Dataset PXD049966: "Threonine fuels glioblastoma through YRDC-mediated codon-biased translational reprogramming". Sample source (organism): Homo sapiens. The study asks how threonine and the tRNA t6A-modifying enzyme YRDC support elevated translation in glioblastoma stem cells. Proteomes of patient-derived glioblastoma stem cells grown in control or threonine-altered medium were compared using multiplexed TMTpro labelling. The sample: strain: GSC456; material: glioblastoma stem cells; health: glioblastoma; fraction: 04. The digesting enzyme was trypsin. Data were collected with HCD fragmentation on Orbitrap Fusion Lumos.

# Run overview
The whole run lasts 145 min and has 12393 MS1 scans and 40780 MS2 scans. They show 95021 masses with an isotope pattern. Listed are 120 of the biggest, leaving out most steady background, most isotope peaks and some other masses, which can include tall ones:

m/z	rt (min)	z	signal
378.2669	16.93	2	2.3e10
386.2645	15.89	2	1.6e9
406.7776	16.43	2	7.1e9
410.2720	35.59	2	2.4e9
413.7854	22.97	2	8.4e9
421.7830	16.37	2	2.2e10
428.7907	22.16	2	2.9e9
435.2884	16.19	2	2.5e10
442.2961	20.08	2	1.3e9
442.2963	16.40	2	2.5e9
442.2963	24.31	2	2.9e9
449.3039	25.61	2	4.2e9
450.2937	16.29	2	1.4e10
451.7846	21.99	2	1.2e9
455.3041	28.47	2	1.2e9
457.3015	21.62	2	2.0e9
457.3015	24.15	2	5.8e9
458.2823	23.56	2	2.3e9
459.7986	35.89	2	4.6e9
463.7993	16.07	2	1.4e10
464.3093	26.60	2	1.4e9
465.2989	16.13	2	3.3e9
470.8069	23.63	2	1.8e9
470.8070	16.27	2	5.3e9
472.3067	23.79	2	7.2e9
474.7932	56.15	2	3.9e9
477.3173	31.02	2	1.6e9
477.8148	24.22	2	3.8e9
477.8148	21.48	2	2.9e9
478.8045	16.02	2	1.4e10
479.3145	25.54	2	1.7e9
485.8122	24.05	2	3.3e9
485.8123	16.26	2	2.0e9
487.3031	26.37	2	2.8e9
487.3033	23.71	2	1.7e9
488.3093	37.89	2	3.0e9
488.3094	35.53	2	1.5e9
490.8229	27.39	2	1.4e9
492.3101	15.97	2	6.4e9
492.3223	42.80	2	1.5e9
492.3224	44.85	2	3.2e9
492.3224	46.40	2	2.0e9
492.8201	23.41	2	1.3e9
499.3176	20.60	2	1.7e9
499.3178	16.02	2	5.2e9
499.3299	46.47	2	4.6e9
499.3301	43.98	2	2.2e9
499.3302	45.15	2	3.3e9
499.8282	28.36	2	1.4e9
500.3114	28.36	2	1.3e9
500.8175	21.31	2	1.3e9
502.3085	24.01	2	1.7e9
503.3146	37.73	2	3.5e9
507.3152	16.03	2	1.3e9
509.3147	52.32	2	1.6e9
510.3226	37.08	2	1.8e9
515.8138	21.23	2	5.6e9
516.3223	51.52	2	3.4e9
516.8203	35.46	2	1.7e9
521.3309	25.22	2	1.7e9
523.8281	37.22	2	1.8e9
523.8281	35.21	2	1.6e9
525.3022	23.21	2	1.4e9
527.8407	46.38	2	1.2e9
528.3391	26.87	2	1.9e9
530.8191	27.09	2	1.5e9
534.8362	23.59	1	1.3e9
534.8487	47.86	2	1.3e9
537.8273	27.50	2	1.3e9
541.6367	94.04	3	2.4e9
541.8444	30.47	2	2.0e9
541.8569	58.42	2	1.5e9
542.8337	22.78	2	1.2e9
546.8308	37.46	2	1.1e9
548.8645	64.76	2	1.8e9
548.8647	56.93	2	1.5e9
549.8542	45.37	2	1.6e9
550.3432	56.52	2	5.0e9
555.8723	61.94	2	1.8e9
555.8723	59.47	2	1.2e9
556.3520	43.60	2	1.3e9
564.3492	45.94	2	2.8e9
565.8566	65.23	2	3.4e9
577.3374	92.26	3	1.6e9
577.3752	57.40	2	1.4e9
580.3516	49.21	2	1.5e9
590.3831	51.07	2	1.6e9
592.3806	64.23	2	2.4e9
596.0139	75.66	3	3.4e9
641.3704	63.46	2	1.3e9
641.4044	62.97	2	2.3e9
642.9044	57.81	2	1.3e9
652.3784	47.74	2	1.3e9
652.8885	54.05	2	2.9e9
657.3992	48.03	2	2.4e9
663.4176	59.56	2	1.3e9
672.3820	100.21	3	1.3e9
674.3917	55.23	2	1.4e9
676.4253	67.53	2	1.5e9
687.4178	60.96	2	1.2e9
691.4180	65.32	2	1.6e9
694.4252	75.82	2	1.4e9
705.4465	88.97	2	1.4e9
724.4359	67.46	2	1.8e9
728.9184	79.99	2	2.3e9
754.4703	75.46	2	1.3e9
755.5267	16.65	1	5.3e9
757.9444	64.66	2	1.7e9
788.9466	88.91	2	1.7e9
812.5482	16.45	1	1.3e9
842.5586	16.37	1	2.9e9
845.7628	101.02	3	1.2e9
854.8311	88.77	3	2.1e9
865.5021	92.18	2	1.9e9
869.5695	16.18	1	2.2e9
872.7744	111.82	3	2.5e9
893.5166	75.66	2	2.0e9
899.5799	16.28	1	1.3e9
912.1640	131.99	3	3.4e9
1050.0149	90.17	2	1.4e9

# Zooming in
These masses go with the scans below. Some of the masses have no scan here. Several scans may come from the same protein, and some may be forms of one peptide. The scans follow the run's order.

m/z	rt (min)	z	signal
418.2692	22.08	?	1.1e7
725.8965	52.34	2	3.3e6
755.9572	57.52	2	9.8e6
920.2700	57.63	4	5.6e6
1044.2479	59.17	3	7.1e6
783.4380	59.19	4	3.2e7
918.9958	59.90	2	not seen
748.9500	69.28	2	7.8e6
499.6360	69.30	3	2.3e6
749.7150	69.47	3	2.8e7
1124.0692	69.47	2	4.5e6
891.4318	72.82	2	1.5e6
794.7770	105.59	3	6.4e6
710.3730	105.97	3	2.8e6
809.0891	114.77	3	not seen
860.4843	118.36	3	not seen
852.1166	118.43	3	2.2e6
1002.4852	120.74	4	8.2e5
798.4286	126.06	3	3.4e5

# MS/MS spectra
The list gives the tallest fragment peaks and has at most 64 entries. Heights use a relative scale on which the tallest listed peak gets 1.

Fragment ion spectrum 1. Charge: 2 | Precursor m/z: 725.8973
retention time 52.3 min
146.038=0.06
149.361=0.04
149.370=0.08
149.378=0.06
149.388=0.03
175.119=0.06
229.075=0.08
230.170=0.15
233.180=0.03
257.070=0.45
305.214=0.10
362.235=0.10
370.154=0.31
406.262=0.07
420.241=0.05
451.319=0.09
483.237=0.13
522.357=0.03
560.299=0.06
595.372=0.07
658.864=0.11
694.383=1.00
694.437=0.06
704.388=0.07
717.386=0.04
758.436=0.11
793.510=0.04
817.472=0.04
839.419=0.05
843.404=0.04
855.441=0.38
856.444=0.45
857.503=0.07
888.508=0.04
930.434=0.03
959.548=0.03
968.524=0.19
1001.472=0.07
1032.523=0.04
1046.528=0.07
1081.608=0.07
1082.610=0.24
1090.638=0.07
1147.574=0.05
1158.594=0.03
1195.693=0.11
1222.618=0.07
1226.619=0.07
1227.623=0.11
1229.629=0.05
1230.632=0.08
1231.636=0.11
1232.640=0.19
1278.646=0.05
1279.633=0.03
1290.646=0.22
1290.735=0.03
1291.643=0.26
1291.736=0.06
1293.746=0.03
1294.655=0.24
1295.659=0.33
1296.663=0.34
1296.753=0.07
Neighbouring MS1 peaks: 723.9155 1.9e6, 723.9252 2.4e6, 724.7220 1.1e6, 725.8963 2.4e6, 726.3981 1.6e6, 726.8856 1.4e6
Peak identities: y1 = 451.319; y2 = 522.357; b1 = 406.262; parent-NH3 2+ = 717.386; tag ion = 305.214
Call: (tmtpro)-TFC(cam)ESAK(tmtpro)
How sure: 90%
Next best: none found

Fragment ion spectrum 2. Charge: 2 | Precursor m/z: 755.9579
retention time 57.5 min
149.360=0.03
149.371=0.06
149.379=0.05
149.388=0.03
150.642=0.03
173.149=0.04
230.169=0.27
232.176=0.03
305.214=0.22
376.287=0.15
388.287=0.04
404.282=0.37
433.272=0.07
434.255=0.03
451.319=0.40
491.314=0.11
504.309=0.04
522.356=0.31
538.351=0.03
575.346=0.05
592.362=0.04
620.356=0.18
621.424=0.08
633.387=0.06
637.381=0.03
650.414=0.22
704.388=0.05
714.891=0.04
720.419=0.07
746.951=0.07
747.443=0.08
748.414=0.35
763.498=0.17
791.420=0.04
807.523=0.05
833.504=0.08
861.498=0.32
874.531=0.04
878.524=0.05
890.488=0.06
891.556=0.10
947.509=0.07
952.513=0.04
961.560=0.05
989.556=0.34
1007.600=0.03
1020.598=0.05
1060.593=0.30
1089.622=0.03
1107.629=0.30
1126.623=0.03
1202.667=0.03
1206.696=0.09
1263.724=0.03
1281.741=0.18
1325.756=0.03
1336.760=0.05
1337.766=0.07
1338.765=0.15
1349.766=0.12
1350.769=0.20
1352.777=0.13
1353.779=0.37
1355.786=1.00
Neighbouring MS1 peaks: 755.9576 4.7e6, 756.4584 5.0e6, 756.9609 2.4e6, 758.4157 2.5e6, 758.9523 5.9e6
Peak identities: y1 = 451.319; y2 = 522.356; y3 = 650.414; y4 = 763.498; y5 = 891.556; y6 = 1020.598; y7 = 1107.629; b1 = 404.282; b2 = 491.314; b3 = 620.356; b4 = 748.414; b5 = 861.498; b6 = 989.556; b7 = 1060.593; y3-NH3 = 633.387; y5-NH3 = 874.531; y7-H2O = 1089.622; a1 = 376.287; a3 = 592.362; a4 = 720.419; a5 = 833.504; a6 = 961.560; parent-H2O 2+ = 746.951; parent-NH3 2+ = 747.443; tag ion = 305.214
Call: (tmtpro)-VSEQLQAK(tmtpro)
How sure: 99%
Next best: none found

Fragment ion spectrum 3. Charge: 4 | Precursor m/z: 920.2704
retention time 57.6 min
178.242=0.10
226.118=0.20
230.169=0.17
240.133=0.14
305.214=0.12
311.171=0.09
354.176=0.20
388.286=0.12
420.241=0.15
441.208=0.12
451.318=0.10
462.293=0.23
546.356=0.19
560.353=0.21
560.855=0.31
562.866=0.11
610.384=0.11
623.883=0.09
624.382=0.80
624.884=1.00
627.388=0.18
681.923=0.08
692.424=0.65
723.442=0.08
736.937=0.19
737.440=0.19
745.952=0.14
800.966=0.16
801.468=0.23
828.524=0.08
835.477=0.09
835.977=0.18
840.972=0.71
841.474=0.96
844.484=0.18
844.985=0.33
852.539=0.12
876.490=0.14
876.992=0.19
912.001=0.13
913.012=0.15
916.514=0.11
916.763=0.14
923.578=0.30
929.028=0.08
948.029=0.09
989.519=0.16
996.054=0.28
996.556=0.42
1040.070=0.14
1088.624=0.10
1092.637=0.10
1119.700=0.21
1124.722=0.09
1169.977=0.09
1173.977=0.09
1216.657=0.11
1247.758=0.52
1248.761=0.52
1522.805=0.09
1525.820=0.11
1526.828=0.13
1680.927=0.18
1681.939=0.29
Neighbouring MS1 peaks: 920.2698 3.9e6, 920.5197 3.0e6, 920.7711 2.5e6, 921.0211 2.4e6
Peak identities: y1 = 451.318; y4 = 692.424; y5 = 1124.722; y5 2+ = 562.866; y6 2+ = 627.388; y11 = 1680.927; y11 2+ = 840.972; y12 2+ = 876.490; y13 2+ = 912.001; y15 2+ = 996.054; b1 = 420.241; b2 = 852.539; b3 = 923.578; b3 2+ = 462.293; b5 = 1119.700; b5 2+ = 560.353; b6 = 1247.758; b6 2+ = 624.382; b8 2+ = 736.937; b9 2+ = 800.966; b10 2+ = 844.484; b10-H2O 2+ = 835.477; b10-NH3 2+ = 835.977; QP internal = 226.118; PAA internal = 240.133; PAAA internal = 311.171; QPQ internal = 354.176; PQQS internal = 441.208; tag ion = 305.214; b6 2+ isotope = 624.884; b8 2+ isotope = 737.440; b9 2+ isotope = 801.468; y11 2+ isotope = 841.474; b10 2+ isotope = 844.985; y12 2+ isotope = 876.992; y15 2+ isotope = 996.556; b6 isotope = 1248.761; y11 isotope = 1681.939
Call: (tmtpro)-DK(tmtpro)APVQPQQSPAAAPGGTDEK(tmtpro)PSGK(tmtpro)
How sure: 99%
Next best: none found

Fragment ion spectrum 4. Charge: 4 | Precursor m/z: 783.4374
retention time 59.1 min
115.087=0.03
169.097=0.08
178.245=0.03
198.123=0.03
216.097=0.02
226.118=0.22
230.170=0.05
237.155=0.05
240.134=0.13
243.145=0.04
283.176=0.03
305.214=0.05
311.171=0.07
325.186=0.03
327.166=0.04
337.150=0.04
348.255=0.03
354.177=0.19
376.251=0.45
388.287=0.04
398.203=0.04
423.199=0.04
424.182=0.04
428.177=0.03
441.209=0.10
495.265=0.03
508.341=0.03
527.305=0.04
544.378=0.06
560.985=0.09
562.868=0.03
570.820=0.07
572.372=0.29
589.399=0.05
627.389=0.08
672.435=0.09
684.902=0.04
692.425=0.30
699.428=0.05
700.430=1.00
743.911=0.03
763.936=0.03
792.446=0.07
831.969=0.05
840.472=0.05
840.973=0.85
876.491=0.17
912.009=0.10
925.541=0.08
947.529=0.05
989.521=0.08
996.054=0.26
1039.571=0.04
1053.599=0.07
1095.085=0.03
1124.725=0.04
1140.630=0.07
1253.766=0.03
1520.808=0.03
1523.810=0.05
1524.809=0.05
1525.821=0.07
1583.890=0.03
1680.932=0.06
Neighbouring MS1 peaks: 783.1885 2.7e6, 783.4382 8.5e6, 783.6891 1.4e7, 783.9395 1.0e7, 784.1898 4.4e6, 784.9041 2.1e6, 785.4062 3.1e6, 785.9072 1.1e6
Compared with scan 3, the neutral mass is about 547.33 Da lighter. Recurring here: scan 3's y5, y5 2+, y6 2+, y11, y11 2+, y12 2+, y13 2+ and y15 2+. Moved by the same mass: that scan's b3 to 376.251 (b1 here), b5 to 572.372 (b3 here), b6 to 700.430 (b4 here).
Peak identities: y2 = 508.341; y4 = 692.425; y5 = 1124.725; y5 2+ = 562.868; y6 = 1253.766; y6 2+ = 627.389; y7 2+ = 684.902; y9 2+ = 763.936; y10 = 1583.890; y10 2+ = 792.446; y11 = 1680.932; y11 2+ = 840.973; y11 3+ = 560.985; y12 2+ = 876.491; y13 2+ = 912.009; y14 2+ = 947.529; y15 2+ = 996.054; y16 2+ = 1039.571; b1 = 376.251; b3 = 572.372; b4 = 700.430; b6 = 925.541; b7 = 1053.599; b8 = 1140.630; y11-H2O 2+ = 831.969; y17-NH3 2+ = 1095.085; a1 = 348.255; a3 = 544.378; a4 = 672.435; PA internal = 169.097; QP-CO internal = 198.123; QS internal = 216.097; QP internal = 226.118; PAA internal = 240.134; PAAA internal = 311.171; PVQ internal = 325.186; SPAA internal = 327.166; QPQ internal = 354.177; PGGTD internal = 428.177; PQQS internal = 441.209; tag ion = 305.214
Call: (tmtpro)-APVQPQQSPAAAPGGTDEK(tmtpro)PSGK(tmtpro)
How sure: 99%
Next best: none found

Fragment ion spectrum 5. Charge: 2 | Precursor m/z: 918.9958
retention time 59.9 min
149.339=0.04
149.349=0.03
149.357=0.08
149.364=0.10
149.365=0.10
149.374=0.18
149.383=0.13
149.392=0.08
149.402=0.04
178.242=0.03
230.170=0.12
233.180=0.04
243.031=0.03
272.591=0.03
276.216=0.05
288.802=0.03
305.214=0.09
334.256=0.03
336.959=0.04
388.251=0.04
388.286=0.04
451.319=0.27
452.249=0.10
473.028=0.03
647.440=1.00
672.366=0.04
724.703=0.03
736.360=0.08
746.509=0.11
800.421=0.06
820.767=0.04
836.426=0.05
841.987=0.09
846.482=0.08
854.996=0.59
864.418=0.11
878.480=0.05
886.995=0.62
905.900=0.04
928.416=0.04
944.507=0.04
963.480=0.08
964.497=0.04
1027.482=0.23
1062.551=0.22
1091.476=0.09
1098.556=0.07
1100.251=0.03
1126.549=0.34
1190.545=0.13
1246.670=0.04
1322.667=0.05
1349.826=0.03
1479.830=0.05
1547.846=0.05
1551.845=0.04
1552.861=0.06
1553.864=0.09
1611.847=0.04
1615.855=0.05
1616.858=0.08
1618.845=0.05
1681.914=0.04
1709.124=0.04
Peak identities: y1 = 451.319; y3 = 647.440; y4 = 746.509; b1 = 452.249; b5 = 928.416; b6 = 1091.476; b7 = 1190.545; b4-CH4SO = 736.360; b5-CH4SO = 864.418; b6-CH4SO = 1027.482; b7-CH4SO = 1126.549; b9-CH4SO = 1322.667; parent-CH4SO 2+ = 886.995; tag ion = 305.214
Call: (tmtpro)-M(ox)M(ox)SNQYVPVK(tmtpro)
How sure: 98%
Next best: none found

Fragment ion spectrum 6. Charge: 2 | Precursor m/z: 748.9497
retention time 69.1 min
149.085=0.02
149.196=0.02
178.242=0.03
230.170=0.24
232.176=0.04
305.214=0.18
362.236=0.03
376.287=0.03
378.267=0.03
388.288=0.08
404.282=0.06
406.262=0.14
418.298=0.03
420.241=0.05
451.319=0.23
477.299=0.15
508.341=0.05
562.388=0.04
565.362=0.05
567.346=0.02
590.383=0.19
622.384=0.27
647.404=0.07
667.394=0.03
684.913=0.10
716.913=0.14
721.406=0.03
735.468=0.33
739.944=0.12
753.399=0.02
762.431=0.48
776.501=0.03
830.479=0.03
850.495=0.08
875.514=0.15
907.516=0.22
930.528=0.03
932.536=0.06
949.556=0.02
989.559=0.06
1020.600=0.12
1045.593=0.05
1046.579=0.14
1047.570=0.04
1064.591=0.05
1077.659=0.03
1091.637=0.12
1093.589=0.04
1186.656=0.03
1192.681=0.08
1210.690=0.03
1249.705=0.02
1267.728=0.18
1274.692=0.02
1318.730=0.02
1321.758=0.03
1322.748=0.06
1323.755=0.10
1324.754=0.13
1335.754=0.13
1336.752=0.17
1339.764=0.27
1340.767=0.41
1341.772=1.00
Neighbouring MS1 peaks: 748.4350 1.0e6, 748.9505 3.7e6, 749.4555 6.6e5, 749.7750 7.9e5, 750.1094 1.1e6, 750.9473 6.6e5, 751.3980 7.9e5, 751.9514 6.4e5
Peak identities: y1 = 451.319; y2 = 565.362; y3 = 622.384; y4 = 735.468; y5 = 850.495; y6 = 907.516; y7 = 1020.600; y8 = 1091.637; b1 = 406.262; b2 = 477.299; b3 = 590.383; b4 = 647.404; b5 = 762.431; b6 = 875.514; b7 = 932.536; b8 = 1046.579; a1 = 378.267; a3 = 562.388; parent-H2O 2+ = 739.944; tag ion = 305.214
Call: (tmtpro)-TALGDIGNK(tmtpro)
How sure: 99%
Next best: none found

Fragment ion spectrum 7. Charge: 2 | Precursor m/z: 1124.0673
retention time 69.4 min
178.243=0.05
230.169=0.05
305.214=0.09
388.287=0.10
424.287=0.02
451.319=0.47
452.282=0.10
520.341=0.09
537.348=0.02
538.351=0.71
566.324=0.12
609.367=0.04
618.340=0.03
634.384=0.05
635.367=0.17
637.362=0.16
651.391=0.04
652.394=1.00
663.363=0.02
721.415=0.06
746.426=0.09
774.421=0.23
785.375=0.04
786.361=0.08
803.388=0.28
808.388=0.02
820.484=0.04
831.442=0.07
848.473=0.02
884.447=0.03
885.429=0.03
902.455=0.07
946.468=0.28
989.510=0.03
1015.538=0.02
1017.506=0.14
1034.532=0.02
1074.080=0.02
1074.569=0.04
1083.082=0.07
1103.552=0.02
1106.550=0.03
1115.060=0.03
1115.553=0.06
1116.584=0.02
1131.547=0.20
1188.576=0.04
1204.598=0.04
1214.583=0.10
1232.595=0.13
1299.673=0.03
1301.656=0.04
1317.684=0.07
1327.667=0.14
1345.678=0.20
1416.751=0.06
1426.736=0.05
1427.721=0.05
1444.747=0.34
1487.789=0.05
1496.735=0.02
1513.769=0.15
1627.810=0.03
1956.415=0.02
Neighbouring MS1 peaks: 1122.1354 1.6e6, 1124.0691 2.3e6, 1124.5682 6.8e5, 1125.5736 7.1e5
Peak identities: y1 = 451.319; y2 = 538.351; y3 = 652.394; y4 = 803.388; y5 = 902.455; y6 = 1015.538; y7 = 1116.584; y9 = 1301.656; b1 = 452.282; b2 = 566.324; b3 = 637.362; b4 = 774.421; b5 = 831.442; b6 = 946.468; b7 = 1017.506; b8 = 1131.547; b9 = 1232.595; b10 = 1345.678; b11 = 1444.747; y2-H2O = 520.341; y3-H2O = 634.384; y3-NH3 = 635.367; y4-H2O = 785.375; y4-NH3 = 786.361; y5-H2O = 884.447; y5-NH3 = 885.429; b9-H2O = 1214.583; b10-H2O = 1327.667; b11-H2O = 1426.736; b11-NH3 = 1427.721; a1 = 424.287; a3 = 609.367; a4 = 746.426; a7 = 989.510; a8 = 1103.552; a9 = 1204.598; a10 = 1317.684; a11 = 1416.751; parent-H2O 2+ = 1115.060; parent-NH3 2+ = 1115.553; tag ion = 305.214
Call: (tmtpro)-FNAHGDANTIVC(triox)NSK(tmtpro)
How sure: 90%
Next best: none found

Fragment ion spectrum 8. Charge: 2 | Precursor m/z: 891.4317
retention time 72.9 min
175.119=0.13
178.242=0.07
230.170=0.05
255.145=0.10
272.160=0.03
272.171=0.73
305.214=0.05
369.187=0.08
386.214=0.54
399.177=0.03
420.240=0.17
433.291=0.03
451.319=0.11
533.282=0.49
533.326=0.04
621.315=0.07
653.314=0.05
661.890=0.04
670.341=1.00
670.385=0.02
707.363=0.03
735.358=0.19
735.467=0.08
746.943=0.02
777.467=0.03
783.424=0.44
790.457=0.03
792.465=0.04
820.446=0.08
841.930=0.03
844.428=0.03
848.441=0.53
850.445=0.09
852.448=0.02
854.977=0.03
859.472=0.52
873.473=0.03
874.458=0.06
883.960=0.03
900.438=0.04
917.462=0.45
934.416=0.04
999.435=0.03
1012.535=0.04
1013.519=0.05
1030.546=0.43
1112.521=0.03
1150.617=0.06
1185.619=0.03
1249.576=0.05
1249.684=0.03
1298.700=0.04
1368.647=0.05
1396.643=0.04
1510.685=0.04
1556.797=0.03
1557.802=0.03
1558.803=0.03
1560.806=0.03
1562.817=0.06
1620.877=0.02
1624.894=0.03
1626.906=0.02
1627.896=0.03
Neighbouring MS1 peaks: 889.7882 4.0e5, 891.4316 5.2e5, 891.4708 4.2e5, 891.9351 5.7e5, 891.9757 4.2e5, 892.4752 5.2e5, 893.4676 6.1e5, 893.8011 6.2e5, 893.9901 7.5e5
Peak identities: y1 = 175.119; y2 = 272.171; y3 = 386.214; y4 = 533.282; y5 = 670.341; y6 = 783.424; y7 = 934.416; b1 = 420.240; b3 = 621.315; b4 = 735.358; b5 = 848.441; b6 = 999.435; b7 = 1112.521; b8 = 1249.576; b9 = 1396.643; b10 = 1510.685; y2-NH3 = 255.145; y3-NH3 = 369.187; y5-NH3 = 653.314; a4 = 707.363; a5 = 820.446; a9 = 1368.647; HFN internal = 399.177; tag ion = 305.214
Call: (tmtpro)-DSNNLC(triox)LHFNPR
How sure: 90%
Next best: none found

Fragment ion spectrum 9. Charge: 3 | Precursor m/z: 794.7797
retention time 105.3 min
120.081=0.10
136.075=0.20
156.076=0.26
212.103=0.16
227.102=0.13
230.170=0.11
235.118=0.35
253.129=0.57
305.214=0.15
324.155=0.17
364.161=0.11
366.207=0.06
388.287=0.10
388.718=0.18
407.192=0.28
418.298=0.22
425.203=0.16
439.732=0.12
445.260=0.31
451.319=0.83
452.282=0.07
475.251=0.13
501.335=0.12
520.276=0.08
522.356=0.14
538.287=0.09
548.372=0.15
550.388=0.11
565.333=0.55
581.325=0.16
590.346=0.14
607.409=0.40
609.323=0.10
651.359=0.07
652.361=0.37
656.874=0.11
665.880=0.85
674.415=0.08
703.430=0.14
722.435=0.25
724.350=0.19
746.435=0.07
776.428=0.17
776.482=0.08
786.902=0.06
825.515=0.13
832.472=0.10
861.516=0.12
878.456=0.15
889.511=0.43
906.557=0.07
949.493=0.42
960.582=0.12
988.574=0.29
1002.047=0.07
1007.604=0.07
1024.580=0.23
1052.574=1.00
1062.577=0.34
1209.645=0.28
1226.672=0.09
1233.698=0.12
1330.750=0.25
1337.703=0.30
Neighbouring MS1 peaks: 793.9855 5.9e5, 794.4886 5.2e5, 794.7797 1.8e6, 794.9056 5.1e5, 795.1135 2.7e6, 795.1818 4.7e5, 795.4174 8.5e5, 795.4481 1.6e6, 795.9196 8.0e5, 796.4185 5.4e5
Peak identities: y1 = 451.319; y2 = 550.388; y3 = 607.409; y4 = 722.435; y6 = 906.557; y7 = 1007.604; y9 = 1233.698; y10 = 1330.750; y10 2+ = 665.880; b1 = 418.298; b2 = 565.333; b4 = 776.428; b5 = 889.511; b6 = 1052.574; y10-H2O 2+ = 656.874; b2-CH4SO = 501.335; b5-CH4SO = 825.515; b6-CH4SO = 988.574; a5 = 861.516; a6 = 1024.580; PN internal = 212.103; PE internal = 227.102; PPE internal = 324.155; PPET internal = 425.203; PPETI internal = 538.287; PPETIA internal = 609.323; immonium Y = 136.075; tag ion = 305.214
Call: (tmtpro)-LM(ox)PNLYPPETIADGVK(tmtpro)
How sure: 99%
Next best: none found

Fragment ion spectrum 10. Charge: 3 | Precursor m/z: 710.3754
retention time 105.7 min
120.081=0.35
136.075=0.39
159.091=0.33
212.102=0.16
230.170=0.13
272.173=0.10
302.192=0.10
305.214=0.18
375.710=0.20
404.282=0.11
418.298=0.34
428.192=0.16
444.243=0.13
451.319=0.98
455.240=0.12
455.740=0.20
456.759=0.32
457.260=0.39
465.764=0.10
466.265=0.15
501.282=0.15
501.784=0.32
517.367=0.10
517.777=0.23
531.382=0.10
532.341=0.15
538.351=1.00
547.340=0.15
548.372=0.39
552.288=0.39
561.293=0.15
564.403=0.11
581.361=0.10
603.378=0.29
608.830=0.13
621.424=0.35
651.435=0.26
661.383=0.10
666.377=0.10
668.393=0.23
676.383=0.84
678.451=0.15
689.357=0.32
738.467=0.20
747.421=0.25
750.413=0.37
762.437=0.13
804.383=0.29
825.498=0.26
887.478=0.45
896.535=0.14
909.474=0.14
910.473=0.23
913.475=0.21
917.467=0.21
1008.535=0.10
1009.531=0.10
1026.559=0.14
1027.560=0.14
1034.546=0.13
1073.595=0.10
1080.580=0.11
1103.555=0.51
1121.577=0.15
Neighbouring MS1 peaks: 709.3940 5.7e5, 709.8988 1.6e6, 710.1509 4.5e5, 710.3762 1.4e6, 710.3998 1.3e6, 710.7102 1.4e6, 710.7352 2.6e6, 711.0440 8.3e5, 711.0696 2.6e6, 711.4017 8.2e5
Peak identities: y7 = 689.357; y8 = 804.383; y9 = 917.467; y10 = 1103.555; b1 = 404.282; b2 = 532.341; b3 = 603.378; b4 = 750.413; b5 = 913.475; b6 = 1026.559; b6-NH3 = 1009.531; immonium Y = 136.075; immonium W = 159.091; tag ion = 305.214; b6 isotope = 1027.560
Call: (tmtpro)-VQAM(ox)YIWIDGTGEGLR
How sure: 99%
Next best: none found

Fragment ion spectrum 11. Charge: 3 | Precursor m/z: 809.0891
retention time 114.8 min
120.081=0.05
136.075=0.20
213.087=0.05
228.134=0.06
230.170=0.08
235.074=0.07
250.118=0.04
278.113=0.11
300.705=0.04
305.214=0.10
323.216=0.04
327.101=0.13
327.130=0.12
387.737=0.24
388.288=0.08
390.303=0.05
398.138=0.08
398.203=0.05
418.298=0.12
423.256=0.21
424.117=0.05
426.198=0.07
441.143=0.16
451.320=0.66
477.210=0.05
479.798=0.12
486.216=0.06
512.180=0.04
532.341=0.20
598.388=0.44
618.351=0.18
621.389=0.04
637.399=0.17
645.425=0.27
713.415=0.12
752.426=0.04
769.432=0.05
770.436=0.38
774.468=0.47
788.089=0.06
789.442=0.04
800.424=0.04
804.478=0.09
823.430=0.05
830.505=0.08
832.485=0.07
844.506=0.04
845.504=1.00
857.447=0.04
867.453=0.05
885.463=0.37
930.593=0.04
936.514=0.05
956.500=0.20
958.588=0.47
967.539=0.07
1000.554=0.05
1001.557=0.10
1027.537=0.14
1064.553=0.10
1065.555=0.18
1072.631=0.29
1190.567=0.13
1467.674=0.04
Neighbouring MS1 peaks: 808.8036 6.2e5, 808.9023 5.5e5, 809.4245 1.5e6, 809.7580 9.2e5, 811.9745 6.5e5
Peak identities: y1 = 451.320; y2 = 598.388; y3 = 713.415; y4 = 770.436; y5 = 885.463; y6 = 956.500; y7 = 1027.537; y8 = 1190.567; y10 = 1467.674; b1 = 418.298; b2 = 532.341; b3 = 645.425; b4 = 774.468; b5 = 845.504; b6 = 958.588; b7 = 1072.631; y4-H2O = 752.426; y5-H2O = 867.453; a1 = 390.303; a6 = 930.593; NL internal = 228.134; M(diox)A internal = 235.074; NY-CO internal = 250.118; NY internal = 278.113; YM(diox) internal = 327.101; YM(diox)A internal = 398.138; NYM(diox) internal = 441.143; NYM(diox)A internal = 512.180; immonium F = 120.081; immonium Y = 136.075; tag ion = 305.214
Call: (tmtpro)-LNLEAINYM(diox)AADGDFK(tmtpro)
How sure: 90%
Next best: none found

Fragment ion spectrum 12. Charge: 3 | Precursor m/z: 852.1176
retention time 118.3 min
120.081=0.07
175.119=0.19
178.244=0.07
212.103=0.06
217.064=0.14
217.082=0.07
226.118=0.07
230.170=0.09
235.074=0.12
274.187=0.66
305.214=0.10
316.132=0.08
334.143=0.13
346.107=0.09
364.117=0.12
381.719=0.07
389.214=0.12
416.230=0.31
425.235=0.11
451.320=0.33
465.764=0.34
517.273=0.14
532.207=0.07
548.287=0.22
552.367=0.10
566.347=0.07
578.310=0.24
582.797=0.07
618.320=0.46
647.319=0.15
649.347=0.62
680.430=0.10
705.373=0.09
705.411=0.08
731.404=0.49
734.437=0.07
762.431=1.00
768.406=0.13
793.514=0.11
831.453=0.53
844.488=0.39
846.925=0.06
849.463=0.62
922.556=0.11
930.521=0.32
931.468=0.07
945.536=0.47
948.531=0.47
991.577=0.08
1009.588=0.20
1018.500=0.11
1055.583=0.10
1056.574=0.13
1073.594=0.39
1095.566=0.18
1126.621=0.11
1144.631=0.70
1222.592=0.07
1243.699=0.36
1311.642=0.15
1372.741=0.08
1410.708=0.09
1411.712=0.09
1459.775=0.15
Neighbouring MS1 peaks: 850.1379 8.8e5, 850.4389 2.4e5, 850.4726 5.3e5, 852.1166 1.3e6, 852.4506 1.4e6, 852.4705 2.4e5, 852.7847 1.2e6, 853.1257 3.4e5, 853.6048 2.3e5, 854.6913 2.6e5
Peak identities: y1 = 175.119; y2 = 274.187; y3 = 389.214; y4 = 517.273; y5 = 618.320; y6 = 731.404; y7 = 844.488; y8 = 945.536; y9 = 1073.594; y10 = 1144.631; y11 = 1243.699; y12 = 1372.741; y13 = 1459.775; b3 = 578.310; b4 = 649.347; b5 = 762.431; b6 = 849.463; b7 = 948.531; b8 = 1095.566; b10 = 1311.642; b11 = 1410.708; y9-H2O = 1055.583; y9-NH3 = 1056.574; y10-H2O = 1126.621; b6-H2O = 831.453; b7-H2O = 930.521; a5 = 734.437; M(ox)S-H2O internal = 217.064; SE internal = 217.082; M(ox)S internal = 235.074; SVM(ox)-H2O internal = 316.132; SVM(ox) internal = 334.143; M(ox)SE-H2O internal = 346.107; M(ox)SE internal = 364.117; tag ion = 305.214; b11 isotope = 1411.712
Call: (tmtpro)-TGDAISVM(ox)SEVAQTLLTQDVR
How sure: 99%
Next best: none found

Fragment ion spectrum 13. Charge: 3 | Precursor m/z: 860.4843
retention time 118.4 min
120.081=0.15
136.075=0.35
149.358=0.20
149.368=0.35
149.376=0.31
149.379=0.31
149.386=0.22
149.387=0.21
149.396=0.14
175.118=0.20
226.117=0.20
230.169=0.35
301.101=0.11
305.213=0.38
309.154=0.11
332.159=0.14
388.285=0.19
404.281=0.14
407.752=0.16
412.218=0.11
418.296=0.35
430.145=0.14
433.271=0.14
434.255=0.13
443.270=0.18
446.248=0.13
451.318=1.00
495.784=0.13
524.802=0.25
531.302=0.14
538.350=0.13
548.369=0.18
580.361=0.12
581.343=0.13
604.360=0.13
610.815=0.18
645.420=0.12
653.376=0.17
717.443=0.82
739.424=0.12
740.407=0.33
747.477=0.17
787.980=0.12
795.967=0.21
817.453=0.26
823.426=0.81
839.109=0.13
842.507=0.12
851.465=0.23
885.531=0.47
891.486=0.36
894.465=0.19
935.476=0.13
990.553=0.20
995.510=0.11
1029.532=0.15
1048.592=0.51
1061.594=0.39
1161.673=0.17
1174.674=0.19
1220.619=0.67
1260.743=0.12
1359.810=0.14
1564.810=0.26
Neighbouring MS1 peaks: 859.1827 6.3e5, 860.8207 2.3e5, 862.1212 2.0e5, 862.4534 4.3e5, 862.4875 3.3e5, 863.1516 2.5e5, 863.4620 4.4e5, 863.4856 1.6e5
Peak identities: y1 = 451.318; y4 = 823.426; y4 2+ = 412.218; y5 = 894.465; y6 = 995.510; y8 = 1220.619; y8 2+ = 610.815; b1 = 418.296; b3 = 604.360; b4 = 717.443; b6 = 885.531; b7 = 1048.592; b8 = 1161.673; b9 = 1260.743; b10 = 1359.810; PAY internal = 332.159; immonium Y = 136.075; tag ion = 305.213
Call: (tmtpro)-LEGIPAYIVVPQTAPDC(cam)K(tmtpro)
How sure: 99%
Next best: none found

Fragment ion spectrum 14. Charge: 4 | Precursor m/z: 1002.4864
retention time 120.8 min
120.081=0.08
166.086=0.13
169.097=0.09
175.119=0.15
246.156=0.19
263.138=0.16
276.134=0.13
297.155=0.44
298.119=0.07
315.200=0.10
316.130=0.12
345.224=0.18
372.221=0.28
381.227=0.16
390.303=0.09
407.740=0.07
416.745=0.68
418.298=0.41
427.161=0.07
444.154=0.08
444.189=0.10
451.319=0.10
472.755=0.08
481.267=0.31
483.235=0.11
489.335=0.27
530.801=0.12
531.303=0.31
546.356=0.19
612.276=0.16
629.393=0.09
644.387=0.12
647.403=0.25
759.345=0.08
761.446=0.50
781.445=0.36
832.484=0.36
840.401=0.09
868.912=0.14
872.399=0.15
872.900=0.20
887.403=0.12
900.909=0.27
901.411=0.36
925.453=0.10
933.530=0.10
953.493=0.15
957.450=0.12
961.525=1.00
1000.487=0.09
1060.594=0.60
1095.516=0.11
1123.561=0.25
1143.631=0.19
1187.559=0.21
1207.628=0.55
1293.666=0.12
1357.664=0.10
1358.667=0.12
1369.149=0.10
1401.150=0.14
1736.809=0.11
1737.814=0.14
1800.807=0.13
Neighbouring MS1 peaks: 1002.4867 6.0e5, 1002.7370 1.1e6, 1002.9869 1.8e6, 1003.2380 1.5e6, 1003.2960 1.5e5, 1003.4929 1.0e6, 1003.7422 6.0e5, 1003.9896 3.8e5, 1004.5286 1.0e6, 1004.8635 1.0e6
Peak identities: y1 = 175.119; y2 = 246.156; y3 = 345.224; y4 = 531.303; y5 = 644.387; y6 = 781.445; y8 = 953.493; y10 = 1187.559; y12 = 1357.664; y15 2+ = 872.399; y16 = 1800.807; y16 2+ = 900.909; y17 2+ = 957.450; b1 = 418.298; b2 = 489.335; b3 = 546.356; b4 = 647.403; b5 = 761.446; b6 = 832.484; b7 = 961.525; b8 = 1060.594; b9 = 1207.628; y10-CH4SO = 1123.561; y12-CH4SO = 1293.666; y15-CH4SO 2+ = 840.401; y16-CH4SO = 1736.809; y16-CH4SO 2+ = 868.912; y17-CH4SO 2+ = 925.453; b4-H2O = 629.393; b9-CH4SO = 1143.631; a1 = 390.303; a7 = 933.530; PA internal = 169.097; FQ internal = 276.134; PAQ internal = 297.155; WE-H2O internal = 298.119; WE internal = 316.130; GPC(cam)E internal = 444.154; QWE internal = 444.189; PAQW internal = 483.235; PAQWE internal = 612.276; PAQWEF internal = 759.345; immonium F = 120.081; y15 2+ isotope = 872.900; y16 2+ isotope = 901.411; y12 isotope = 1358.667; y16-CH4SO isotope = 1737.814
Call: (tmtpro)-IAGTNAEVM(ox)PAQWEFQIGPC(cam)EGISM(ox)GDHLWVAR
How sure: 99%
Next best: none found

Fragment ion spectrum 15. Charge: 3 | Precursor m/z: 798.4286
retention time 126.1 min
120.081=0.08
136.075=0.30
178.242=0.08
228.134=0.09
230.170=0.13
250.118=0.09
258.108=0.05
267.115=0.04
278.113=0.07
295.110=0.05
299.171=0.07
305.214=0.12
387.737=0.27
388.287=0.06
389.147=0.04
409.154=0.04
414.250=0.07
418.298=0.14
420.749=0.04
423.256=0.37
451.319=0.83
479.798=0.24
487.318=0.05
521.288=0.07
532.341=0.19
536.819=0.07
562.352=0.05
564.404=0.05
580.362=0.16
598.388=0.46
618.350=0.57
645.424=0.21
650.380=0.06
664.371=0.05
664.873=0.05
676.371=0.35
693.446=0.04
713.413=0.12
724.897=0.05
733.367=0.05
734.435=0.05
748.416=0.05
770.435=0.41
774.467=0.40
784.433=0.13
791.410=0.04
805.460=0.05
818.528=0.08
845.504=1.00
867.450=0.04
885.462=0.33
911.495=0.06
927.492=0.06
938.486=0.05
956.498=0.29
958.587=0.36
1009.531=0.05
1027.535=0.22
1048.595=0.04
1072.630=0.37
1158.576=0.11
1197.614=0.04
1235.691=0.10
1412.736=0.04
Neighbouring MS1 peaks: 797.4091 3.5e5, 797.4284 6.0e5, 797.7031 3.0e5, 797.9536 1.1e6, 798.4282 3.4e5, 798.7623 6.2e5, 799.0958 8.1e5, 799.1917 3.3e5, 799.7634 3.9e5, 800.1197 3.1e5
Relative to scan 11, the neutral mass is about 31.98 Da lighter. The peaks in common include scan 11's b7, y1, y2, y3, y4, y5, y6 and y7. Moved by the same mass: that scan's y8 to 1158.576.
Peak identities: y1 = 451.319; y2 = 598.388; y3 = 713.413; y4 = 770.435; y5 = 885.462; y6 = 956.498; y7 = 1027.535; y8 = 1158.576; b1 = 418.298; b2 = 532.341; b3 = 645.424; b4 = 774.467; b5 = 845.504; b6 = 958.587; b7 = 1072.630; b8 = 1235.691; y5-H2O = 867.450; y6-H2O = 938.486; y7-H2O = 1009.531; NL internal = 228.134; NY-CO internal = 250.118; AAD internal = 258.108; YM-CO internal = 267.115; NY internal = 278.113; YM internal = 295.110; AIN internal = 299.171; MAAD internal = 389.147; NYM internal = 409.154; immonium F = 120.081; immonium Y = 136.075; tag ion = 305.214
Call: (tmtpro)-LNLEAINYMAADGDFK(tmtpro)
How sure: 99%
Next best: none found

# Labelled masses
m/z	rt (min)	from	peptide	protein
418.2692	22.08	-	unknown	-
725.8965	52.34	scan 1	(tmtpro)-TFC(cam)ESAK(tmtpro)	UACA
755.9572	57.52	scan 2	(tmtpro)-VSEQLQAK(tmtpro)	CCNB1
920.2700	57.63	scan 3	(tmtpro)-DK(tmtpro)APVQPQQSPAAAPGGTDEK(tmtpro)PSGK(tmtpro)	PSMD2
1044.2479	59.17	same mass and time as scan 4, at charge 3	(tmtpro)-APVQPQQSPAAAPGGTDEK(tmtpro)PSGK(tmtpro)	PSMD2
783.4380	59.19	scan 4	(tmtpro)-APVQPQQSPAAAPGGTDEK(tmtpro)PSGK(tmtpro)	PSMD2
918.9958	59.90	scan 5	(tmtpro)-M(ox)M(ox)SNQYVPVK(tmtpro)	UACA
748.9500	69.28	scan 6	(tmtpro)-TALGDIGNK(tmtpro)	CCNB1
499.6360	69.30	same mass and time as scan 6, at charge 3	(tmtpro)-TALGDIGNK(tmtpro)	CCNB1
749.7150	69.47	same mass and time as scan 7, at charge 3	(tmtpro)-FNAHGDANTIVC(triox)NSK(tmtpro)	LGALS1
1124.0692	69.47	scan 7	(tmtpro)-FNAHGDANTIVC(triox)NSK(tmtpro)	LGALS1
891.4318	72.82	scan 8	(tmtpro)-DSNNLC(triox)LHFNPR	LGALS1
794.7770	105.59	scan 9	(tmtpro)-LM(ox)PNLYPPETIADGVK(tmtpro)	SRR
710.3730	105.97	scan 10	(tmtpro)-VQAM(ox)YIWIDGTGEGLR	GLUL
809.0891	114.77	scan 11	(tmtpro)-LNLEAINYM(diox)AADGDFK(tmtpro)	LGALS1
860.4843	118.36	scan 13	(tmtpro)-LEGIPAYIVVPQTAPDC(cam)K(tmtpro)	SRR
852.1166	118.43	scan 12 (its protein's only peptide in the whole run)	(tmtpro)-TGDAISVM(ox)SEVAQTLLTQDVR	AGPAT1 (rests on one peptide)
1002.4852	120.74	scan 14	(tmtpro)-IAGTNAEVM(ox)PAQWEFQIGPC(cam)EGISM(ox)GDHLWVAR	GLUL
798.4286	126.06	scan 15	(tmtpro)-LNLEAINYMAADGDFK(tmtpro)	LGALS1

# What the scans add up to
- Scans 1 and 5: 2 peptides of Uveal autoantigen with coiled-coil domains and ankyrin repeats (UACA, Q9BZF9). These scans cover residues 451-457 and 854-863 of its 1416 residues.
- Scans 2 and 6: 2 peptides of G2/mitotic-specific cyclin-B1 (CCNB1, P14635). These scans cover residues 43-59 of its 433 residues.
- Scans 3 and 4: 2 peptides of 26S proteasome non-ATPase regulatory subunit 2 (PSMD2, Q13200). These scans cover residues 7-31 of its 908 residues.
- Scans 7, 8, 11 and 15: 3 peptides of Galectin-1 (LGALS1, P09382). These scans cover residues 38-64 and 113-128 of its 135 residues.
- Scans 9 and 13: 2 peptides of Serine racemase (SRR, Q9GZT4). These scans cover residues 97-114 and 226-241 of its 340 residues.
- Scans 10 and 14: 2 peptides of Glutamine synthetase (GLUL, P15104). These scans cover residues 26-41 and 190-222 of its 373 residues.